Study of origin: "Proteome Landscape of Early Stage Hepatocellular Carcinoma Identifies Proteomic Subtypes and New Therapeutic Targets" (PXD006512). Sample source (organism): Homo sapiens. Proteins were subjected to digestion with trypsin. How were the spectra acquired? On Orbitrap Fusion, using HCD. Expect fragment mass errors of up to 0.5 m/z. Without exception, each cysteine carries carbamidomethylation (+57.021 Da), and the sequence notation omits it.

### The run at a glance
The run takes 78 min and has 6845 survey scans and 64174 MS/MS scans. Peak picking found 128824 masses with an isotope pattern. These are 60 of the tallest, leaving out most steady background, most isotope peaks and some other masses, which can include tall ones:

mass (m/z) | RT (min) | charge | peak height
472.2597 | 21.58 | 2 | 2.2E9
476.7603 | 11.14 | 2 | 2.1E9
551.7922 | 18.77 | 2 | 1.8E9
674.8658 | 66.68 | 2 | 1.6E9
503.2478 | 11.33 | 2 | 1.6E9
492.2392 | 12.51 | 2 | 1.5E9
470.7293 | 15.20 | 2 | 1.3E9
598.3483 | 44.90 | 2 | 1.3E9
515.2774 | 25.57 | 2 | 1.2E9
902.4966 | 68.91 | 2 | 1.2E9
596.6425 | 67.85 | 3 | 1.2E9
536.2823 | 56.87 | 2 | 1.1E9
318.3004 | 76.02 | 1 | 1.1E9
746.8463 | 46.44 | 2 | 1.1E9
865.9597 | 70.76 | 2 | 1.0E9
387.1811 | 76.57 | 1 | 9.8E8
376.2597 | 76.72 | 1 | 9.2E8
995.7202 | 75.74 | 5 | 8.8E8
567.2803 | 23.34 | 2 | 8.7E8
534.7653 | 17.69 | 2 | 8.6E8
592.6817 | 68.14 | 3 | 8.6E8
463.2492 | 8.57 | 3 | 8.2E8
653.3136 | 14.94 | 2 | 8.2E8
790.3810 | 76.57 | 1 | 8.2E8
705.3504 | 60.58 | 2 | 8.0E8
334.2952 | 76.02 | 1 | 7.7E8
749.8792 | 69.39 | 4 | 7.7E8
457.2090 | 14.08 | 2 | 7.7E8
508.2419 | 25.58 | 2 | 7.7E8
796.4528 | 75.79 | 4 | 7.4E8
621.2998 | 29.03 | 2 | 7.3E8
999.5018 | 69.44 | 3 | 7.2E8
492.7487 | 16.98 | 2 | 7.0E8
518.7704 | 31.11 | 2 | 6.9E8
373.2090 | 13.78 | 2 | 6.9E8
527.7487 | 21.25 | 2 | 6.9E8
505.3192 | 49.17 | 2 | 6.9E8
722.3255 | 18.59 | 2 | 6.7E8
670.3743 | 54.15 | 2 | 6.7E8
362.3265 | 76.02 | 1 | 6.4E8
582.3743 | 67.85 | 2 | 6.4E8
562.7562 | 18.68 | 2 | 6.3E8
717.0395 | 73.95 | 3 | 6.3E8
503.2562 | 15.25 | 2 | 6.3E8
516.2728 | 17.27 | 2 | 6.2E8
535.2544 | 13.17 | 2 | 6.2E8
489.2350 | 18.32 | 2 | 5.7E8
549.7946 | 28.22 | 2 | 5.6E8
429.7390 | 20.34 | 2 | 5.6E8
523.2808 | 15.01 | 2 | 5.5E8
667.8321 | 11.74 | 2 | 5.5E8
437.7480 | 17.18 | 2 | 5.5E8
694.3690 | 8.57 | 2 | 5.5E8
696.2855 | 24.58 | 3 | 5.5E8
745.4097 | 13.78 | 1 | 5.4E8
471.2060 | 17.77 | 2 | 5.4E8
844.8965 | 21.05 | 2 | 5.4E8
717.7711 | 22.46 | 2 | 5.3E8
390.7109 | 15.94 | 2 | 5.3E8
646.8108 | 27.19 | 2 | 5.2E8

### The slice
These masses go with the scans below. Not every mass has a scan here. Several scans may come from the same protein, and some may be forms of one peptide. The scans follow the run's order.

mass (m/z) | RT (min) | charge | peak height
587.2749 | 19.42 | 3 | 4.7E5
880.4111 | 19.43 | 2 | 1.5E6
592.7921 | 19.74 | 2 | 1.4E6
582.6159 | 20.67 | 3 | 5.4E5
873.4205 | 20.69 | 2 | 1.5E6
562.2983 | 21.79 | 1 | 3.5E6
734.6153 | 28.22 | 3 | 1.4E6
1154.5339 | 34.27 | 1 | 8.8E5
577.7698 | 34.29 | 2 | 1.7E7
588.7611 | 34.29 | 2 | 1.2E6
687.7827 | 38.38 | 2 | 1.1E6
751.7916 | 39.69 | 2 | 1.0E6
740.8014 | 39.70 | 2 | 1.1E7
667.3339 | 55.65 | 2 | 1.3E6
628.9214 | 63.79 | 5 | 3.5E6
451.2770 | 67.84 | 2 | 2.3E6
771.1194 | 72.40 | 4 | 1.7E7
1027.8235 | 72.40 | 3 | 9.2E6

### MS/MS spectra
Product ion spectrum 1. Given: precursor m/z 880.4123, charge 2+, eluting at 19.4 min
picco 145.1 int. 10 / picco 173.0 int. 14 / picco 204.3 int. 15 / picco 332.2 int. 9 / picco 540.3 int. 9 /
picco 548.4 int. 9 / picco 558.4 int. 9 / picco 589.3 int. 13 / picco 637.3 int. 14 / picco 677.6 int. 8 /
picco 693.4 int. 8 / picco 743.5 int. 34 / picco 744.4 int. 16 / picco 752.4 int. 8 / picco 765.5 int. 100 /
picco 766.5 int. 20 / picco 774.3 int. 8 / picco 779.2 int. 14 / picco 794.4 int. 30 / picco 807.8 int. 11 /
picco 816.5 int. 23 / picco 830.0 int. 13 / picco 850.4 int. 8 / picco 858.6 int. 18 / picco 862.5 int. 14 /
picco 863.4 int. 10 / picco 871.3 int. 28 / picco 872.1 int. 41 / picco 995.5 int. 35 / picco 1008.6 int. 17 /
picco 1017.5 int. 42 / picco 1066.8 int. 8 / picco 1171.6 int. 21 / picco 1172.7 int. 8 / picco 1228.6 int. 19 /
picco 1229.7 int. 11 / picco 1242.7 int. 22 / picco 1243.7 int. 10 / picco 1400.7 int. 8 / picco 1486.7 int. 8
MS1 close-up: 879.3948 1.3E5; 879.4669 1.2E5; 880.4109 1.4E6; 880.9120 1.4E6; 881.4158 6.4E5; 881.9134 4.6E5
Rank 1: TATDEAYKDPSNLQGK, carrying a sodium ion in place of a proton (+21.982 Da) at an undetermined site
Certainty: highly likely, 90%
Annotation:
a2: 145.1
b2: 173.0
y2: 204.3
y3: 332.2
b6: 589.3
y12-18^2: 677.6
y7: 743.5
y7 M+1: 744.4
b7: 752.4
b14^2: 779.2
y14^2: 794.4
y15^2: 830.0
b8-18 or y8-18: 862.5
p-18^2: 871.3
y9: 1008.6
b9: 1017.5
y10: 1171.6
y10 M+1: 1172.7
y11: 1242.7
y11 M+1: 1243.7
a13: 1400.7
y13: 1486.7

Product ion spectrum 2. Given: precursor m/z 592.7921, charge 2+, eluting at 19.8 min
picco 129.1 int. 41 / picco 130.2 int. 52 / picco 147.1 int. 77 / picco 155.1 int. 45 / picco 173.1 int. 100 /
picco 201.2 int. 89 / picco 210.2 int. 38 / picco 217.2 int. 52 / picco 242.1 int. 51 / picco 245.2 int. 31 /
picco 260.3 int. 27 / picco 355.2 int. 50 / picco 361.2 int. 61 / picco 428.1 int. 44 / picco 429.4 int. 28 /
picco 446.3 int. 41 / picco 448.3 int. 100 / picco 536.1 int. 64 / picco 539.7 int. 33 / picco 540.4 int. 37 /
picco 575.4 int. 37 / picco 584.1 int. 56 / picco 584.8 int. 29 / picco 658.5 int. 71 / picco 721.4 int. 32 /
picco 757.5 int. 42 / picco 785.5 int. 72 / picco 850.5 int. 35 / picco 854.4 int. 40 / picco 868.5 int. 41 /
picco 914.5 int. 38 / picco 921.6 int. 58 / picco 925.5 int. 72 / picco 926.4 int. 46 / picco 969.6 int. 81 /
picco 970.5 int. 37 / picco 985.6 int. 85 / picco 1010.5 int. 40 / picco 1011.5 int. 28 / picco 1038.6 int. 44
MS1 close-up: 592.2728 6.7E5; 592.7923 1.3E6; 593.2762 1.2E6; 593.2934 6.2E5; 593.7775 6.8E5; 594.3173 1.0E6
Rank 1: NTTGVTEEALK, carrying a sodium ion in place of a proton (+21.982 Da) at an undetermined site
Certainty: highly likely, 90%
Annotation:
y1-18: 129.1
y1: 147.1
y2: 260.3
y10^2: 536.1
p-18^2: 584.1
b8: 854.4
y8: 868.5
b9: 925.5
b9 M+1: 926.4
y9: 969.6
y9 M+1: 970.5
b10: 1038.6

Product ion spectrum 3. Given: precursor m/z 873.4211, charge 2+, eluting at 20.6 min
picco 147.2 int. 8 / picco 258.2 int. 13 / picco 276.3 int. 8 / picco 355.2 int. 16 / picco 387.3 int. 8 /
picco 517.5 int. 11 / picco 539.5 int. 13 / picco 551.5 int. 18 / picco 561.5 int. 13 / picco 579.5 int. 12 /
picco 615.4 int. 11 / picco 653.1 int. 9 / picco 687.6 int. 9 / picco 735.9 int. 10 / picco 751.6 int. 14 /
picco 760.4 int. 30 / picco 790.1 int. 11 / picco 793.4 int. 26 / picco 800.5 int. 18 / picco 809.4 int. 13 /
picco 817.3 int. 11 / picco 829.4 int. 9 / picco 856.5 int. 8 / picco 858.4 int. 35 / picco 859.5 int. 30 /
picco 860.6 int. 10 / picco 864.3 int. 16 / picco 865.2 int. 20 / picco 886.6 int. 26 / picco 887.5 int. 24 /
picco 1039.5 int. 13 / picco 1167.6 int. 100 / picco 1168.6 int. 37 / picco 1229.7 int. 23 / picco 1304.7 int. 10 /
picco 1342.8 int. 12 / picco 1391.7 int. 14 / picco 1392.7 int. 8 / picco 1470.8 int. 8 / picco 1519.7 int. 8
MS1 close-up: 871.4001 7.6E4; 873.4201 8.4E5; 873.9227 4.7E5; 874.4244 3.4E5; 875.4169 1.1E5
Rank 1: LIQSHPESAEDLQEK and a sodium ion in place of a proton (+21.982 Da), position not fixed by the fragments
Certainty: highly likely, 90%
Annotation:
y1: 147.2
y2-18: 258.2
y2: 276.3
b3: 355.2
y3-17: 387.3
y4: 517.5
a5: 551.5
b5-18: 561.5
b5: 579.5
b11^2: 615.4
y11^2: 653.1
y12-18^2: 687.6
b13^2: 735.9
y13-18^2: 751.6
y13^2: 760.4
b14^2: 800.5
y14^2: 817.3
p-18^2: 864.3
y10: 1167.6
y10 M+1: 1168.6
b11: 1229.7
y11: 1304.7
b12: 1342.8
y12: 1391.7
y12 M+1: 1392.7
b13: 1470.8
y13: 1519.7

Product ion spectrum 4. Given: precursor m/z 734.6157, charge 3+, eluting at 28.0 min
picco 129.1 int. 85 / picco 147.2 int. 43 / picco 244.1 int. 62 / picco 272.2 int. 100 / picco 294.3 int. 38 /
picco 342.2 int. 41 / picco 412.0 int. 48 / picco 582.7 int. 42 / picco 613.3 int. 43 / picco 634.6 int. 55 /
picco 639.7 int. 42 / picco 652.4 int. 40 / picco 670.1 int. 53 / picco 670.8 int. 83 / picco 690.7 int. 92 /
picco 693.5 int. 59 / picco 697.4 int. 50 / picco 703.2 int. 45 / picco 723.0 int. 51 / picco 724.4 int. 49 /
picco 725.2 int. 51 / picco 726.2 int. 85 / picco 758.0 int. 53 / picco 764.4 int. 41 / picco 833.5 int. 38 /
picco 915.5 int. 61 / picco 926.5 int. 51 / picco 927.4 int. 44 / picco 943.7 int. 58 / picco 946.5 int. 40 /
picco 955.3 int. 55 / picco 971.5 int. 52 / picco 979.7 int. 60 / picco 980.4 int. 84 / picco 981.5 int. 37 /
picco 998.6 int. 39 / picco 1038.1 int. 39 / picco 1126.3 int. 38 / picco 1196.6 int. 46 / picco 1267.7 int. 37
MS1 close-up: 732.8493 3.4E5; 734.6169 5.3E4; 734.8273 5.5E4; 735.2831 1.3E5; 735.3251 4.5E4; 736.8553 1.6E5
Rank 1: DQECDKFNQCGTCNEFK + a sodium ion in place of a proton (+21.982 Da) (site open)
Certainty: highly likely, 90%
Annotation:
y1-18: 129.1
y1: 147.2
b2: 244.1
y2: 294.3
b5: 670.1
y5: 697.4
y11^2 or b11^2: 703.2
b13^2: 833.5
y14^2: 915.5
b15^2: 955.3
y15^2: 979.7

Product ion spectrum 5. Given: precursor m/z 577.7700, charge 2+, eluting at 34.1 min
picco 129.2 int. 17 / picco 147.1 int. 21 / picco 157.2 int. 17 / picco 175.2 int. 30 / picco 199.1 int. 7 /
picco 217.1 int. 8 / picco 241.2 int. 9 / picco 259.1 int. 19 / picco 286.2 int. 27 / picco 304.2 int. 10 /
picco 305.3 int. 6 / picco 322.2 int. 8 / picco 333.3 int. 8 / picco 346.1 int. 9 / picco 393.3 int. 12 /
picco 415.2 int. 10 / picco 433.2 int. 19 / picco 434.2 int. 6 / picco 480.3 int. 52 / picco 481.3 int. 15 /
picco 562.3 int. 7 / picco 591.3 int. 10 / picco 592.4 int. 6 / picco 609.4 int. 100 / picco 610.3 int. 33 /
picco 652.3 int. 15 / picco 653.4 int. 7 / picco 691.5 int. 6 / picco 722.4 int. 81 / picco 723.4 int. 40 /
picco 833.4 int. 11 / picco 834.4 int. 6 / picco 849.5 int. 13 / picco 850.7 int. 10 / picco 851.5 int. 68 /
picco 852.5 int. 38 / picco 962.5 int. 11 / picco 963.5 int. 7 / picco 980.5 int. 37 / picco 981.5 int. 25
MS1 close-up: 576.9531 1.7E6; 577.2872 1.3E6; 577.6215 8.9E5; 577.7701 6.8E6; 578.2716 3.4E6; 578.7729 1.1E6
Rank 1: SSEEIESAFR
Certainty: almost certain, 99%
Annotation:
a2: 147.1
b2-18 or y1-18: 157.2
y1 or b2: 175.2
b3-18: 286.2
b3 or y2-18: 304.2
y2: 322.2
y3: 393.3
b4-18: 415.2
b4: 433.2
b4 M+1: 434.2
y4: 480.3
y4 M+1: 481.3
y5-18: 591.3
y5: 609.4
y5 M+1: 610.3
y6: 722.4
y6 M+1: 723.4
b8: 833.4
y7: 851.5
y7 M+1: 852.5
b9-18 or y8-18: 962.5
y8: 980.5
y8 M+1: 981.5

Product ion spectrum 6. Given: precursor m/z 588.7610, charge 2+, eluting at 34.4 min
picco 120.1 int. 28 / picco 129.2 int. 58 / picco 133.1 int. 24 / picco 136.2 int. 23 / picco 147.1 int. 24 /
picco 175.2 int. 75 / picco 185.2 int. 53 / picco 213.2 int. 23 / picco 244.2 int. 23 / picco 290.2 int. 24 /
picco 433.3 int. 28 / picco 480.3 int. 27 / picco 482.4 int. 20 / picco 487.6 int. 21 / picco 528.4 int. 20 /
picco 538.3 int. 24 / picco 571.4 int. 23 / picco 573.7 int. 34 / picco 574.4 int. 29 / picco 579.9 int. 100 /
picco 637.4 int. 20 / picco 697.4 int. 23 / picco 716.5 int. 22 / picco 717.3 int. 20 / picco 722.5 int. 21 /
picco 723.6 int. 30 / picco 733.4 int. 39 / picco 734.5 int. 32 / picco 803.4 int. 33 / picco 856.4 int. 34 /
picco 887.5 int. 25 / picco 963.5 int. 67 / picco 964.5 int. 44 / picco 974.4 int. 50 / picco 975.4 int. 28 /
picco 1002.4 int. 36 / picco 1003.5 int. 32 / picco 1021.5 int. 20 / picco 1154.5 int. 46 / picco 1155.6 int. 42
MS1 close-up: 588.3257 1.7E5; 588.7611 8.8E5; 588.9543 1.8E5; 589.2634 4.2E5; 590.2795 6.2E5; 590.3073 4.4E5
Rank 1: SSEEIESAFR plus a sodium ion in place of a proton (+21.982 Da), site not determined
Certainty: less likely, 30%
Annotation:
immonium F: 120.1
a2: 147.1
y1 or b2: 175.2
y4: 480.3
p-18^2: 579.9
b6: 697.4
y6: 722.5
y8 or b9: 1002.4

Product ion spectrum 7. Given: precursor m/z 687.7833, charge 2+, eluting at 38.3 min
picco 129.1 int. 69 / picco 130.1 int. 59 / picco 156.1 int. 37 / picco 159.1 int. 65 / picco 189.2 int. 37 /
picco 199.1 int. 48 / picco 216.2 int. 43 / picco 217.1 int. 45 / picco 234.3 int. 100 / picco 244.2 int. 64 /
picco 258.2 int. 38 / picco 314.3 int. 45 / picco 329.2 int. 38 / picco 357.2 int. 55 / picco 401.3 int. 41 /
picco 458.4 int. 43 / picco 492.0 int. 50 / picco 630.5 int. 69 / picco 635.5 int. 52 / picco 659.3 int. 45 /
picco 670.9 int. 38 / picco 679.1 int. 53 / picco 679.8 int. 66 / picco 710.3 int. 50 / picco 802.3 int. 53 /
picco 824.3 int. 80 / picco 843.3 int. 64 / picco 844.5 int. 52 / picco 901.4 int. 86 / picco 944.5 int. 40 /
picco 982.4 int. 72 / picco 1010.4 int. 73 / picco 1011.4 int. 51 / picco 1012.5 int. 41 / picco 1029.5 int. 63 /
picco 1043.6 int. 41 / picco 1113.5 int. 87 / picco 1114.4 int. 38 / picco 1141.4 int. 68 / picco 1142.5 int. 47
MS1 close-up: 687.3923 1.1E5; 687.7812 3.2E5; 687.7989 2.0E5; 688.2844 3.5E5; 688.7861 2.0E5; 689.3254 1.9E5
Rank 1: DTEQVDNWMSK plus a sodium ion in place of a proton (+21.982 Da), site not determined
Certainty: highly likely, 90%
Annotation:
immonium W: 159.1
a2: 189.2
b2-18: 199.1
b2: 217.1
y2: 234.3
y10^2: 630.5
p-18^2: 679.1
b6: 710.3
y6: 802.3
b7: 824.3
y7: 901.4
b8: 1010.4
b8 M+1: 1011.4
y8: 1029.5
b9: 1141.4
b9 M+1: 1142.5

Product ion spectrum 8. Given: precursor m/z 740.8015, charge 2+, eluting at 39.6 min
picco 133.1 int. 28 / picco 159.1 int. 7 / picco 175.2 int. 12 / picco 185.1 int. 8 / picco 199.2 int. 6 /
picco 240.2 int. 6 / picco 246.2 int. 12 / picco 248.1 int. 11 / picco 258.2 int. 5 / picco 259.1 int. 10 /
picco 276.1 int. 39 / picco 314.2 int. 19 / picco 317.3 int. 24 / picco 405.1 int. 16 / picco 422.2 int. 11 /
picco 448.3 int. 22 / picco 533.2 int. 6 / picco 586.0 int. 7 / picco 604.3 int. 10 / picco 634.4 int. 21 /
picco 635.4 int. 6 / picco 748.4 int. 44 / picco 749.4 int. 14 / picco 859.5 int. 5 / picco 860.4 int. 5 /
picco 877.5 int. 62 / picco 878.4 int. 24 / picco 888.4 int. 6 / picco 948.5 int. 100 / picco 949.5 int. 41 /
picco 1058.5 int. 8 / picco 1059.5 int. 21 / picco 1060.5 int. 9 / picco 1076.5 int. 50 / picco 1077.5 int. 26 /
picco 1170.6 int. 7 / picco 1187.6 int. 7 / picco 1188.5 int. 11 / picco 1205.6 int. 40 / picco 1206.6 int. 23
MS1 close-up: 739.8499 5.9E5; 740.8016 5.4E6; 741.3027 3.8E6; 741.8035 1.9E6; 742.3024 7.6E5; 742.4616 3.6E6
Rank 1: DCEQAENWMAAR
Certainty: almost certain, 99%
Annotation:
immonium W: 159.1
y1: 175.2
y2: 246.2
a2: 248.1
b2-18: 258.2
b2-17: 259.1
b2: 276.1
y3: 317.3
b3: 405.1
y4: 448.3
b4: 533.2
b5: 604.3
y5: 634.4
y5 M+1: 635.4
y6: 748.4
y6 M+1: 749.4
y7-18: 859.5
y7: 877.5
y7 M+1: 878.4
y8: 948.5
y8 M+1: 949.5
y9-18: 1058.5
y9-17: 1059.5
y9-17 M+1: 1060.5
y9: 1076.5
y9 M+1: 1077.5
y10-18: 1187.6
y10-17: 1188.5
y10: 1205.6
y10 M+1: 1206.6

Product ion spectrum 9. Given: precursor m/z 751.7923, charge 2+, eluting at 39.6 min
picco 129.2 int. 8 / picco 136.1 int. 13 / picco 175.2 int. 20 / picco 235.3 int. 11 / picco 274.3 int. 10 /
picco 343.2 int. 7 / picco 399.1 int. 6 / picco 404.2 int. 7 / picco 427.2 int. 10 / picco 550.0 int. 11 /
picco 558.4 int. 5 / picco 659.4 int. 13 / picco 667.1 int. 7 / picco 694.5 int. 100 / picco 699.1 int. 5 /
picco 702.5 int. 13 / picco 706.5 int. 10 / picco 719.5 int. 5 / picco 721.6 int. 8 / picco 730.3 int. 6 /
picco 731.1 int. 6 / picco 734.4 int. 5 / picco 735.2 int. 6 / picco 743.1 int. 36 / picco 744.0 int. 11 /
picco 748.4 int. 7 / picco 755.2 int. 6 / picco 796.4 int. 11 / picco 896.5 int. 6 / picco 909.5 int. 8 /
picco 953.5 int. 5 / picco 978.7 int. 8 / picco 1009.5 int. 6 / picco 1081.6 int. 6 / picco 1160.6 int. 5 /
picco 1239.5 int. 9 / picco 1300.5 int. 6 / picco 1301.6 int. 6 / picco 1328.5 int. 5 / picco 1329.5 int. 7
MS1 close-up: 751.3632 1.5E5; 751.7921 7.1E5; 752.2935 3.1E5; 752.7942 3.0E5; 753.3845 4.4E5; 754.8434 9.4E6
Rank 1: none found

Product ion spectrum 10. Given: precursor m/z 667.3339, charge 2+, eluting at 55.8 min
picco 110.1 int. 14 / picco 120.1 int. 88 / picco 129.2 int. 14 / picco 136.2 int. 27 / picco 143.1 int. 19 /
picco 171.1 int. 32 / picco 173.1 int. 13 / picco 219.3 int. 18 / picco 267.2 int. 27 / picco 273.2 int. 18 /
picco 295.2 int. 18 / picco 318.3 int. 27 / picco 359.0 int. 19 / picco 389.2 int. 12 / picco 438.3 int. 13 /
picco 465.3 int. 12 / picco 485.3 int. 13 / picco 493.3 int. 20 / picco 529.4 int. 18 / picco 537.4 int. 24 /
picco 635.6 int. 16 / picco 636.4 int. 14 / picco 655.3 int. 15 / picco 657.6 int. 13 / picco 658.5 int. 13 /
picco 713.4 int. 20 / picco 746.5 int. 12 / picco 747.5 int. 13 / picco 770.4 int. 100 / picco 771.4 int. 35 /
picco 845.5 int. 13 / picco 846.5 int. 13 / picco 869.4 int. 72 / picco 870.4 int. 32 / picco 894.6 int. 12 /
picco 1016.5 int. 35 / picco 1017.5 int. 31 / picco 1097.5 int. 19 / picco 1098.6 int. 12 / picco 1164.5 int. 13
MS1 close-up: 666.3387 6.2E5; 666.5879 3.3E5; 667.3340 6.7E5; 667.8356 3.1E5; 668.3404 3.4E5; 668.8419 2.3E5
Rank 1: VAFFVGGYCVSK
Certainty: almost certain, 99%
Annotation:
immonium F: 120.1
immonium Y: 136.2
a2: 143.1
b2: 171.1
b3: 318.3
b4: 465.3
y4: 493.3
p-18^2: 658.5
y6: 713.4
y7: 770.4
y7 M+1: 771.4
y8: 869.4
y8 M+1: 870.4
y9: 1016.5

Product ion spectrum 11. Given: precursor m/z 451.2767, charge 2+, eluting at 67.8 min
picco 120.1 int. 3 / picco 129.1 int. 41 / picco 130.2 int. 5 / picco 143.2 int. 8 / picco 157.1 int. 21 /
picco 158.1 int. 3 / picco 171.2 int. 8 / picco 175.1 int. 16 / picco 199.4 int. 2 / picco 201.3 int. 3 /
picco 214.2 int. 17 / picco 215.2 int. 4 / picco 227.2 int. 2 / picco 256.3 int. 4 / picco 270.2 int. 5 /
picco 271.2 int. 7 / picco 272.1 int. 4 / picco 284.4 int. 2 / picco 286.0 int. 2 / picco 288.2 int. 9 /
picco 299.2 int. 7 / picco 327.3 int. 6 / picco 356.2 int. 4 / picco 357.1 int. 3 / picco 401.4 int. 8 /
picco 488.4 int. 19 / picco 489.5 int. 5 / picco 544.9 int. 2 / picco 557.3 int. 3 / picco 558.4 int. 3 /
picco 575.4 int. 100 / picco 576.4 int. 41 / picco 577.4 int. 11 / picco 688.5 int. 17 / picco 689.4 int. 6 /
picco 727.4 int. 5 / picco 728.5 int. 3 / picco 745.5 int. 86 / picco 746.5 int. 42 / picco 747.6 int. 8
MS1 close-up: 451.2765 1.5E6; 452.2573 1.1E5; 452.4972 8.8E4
Rank 1: AALASSLIR
Certainty: about even, 45%
Competing matches: AAIASSLIR, about even, 45%
Annotation (top candidate):
b2: 143.2
y1-18: 157.1
y1: 175.1
b3: 256.3
y2-18: 270.2
y2-17: 271.2
y2: 288.2
b4: 327.3
y3: 401.4
y4: 488.4
y4 M+1: 489.5
y5-17: 558.4
y5: 575.4
y5 M+1: 576.4
b8: 727.4
b8 M+1: 728.5

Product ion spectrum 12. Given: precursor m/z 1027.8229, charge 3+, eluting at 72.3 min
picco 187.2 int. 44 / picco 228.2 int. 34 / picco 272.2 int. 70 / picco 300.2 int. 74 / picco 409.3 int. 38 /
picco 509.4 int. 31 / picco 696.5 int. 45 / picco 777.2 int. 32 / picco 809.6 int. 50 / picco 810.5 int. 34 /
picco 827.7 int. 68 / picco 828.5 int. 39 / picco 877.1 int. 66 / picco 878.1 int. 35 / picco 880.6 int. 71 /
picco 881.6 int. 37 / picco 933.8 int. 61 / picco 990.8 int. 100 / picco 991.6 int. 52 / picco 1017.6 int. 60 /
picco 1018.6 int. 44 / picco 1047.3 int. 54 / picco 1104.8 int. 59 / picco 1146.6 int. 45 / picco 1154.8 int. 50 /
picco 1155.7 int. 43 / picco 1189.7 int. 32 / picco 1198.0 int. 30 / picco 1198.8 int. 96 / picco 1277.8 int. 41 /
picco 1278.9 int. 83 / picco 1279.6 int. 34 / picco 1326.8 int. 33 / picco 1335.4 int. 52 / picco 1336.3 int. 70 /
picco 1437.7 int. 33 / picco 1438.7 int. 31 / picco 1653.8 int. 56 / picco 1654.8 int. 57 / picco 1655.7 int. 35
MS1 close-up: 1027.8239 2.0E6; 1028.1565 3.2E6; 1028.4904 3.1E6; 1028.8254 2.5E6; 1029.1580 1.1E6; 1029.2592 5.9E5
Rank 1: EGLLNCSTNLNLVTDCMEHALTSVHPR
Certainty: almost certain, 99%
Annotation:
b2: 187.2
y2: 272.2
b3: 300.2
y3: 409.3
b5-18 or y9^2: 509.4
y6: 696.5
y13^2: 777.2
y7: 809.6
y7 M+1: 810.5
y14^2: 827.7
y15^2: 877.1
y8: 880.6
y8 M+1: 881.6
y16^2: 933.8
y17^2: 990.8
y9: 1017.6
y9 M+1: 1018.6
y18^2: 1047.3
y10: 1146.6
y20^2: 1154.8
y21^2: 1198.0
y11: 1277.8
y23^2: 1335.4
y12: 1437.7
y12 M+1: 1438.7
y14: 1653.8
y14 M+1: 1654.8

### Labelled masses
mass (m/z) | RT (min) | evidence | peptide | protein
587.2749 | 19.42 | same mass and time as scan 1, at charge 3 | TATDEAYKDPSNLQGK with a sodium ion in place of a proton (+21.982 Da); the site is not settled | SPTAN1
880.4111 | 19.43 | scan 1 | TATDEAYKDPSNLQGK with a sodium ion in place of a proton (+21.982 Da); the site is not settled | SPTAN1
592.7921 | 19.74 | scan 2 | NTTGVTEEALK with a sodium ion in place of a proton (+21.982 Da) (unlocalised) | SPTAN1
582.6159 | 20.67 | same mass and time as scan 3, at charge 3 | LIQSHPESAEDLQEK + a sodium ion in place of a proton (+21.982 Da) (site open) | SPTAN1
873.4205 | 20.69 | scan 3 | LIQSHPESAEDLQEK, carrying a sodium ion in place of a proton (+21.982 Da) at an undetermined site | SPTAN1
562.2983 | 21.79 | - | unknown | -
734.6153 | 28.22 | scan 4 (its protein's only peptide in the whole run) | DQECDKFNQCGTCNEFK + a sodium ion in place of a proton (+21.982 Da) (site open) | CTSZ (rests on one peptide)
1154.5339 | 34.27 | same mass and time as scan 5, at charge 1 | SSEEIESAFR | SPTAN1
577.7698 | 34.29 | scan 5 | SSEEIESAFR | SPTAN1
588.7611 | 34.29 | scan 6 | SSEEIESAFR and a sodium ion in place of a proton (+21.982 Da), position not fixed by the fragments (only a guess) | SPTAN1, if the peptide is right
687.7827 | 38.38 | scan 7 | DTEQVDNWMSK plus a sodium ion in place of a proton (+21.982 Da), site not determined | SPTAN1
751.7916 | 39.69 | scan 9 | unknown | -
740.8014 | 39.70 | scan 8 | DCEQAENWMAAR | SPTAN1
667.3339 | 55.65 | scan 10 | VAFFVGGYCVSK | HSD17B6
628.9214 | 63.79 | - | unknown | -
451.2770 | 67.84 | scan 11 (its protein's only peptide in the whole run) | AALASSLIR (I or L uncertain) | FGF11 (or a close relative) (rests on one peptide)
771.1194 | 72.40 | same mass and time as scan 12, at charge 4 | EGLLNCSTNLNLVTDCMEHALTSVHPR | HSD17B6
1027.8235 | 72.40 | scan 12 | EGLLNCSTNLNLVTDCMEHALTSVHPR | HSD17B6

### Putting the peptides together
- Scans 1, 2, 3, 5, 7 and 8: 6 peptides of Spectrin alpha chain, non-erythrocytic 1 (SPTAN1, Q13813). These scans cover residues 475-485, 595-610, 1299-1313, 1453-1464, 2316-2326 and 2405-2414 of its 2472 residues. Scan 6 may belong here too.
- Scans 10 and 12: 2 peptides of 17-beta-hydroxysteroid dehydrogenase type 6 (HSD17B6, O14756). These scans cover residues 169-180 and 252-278 of its 317 residues.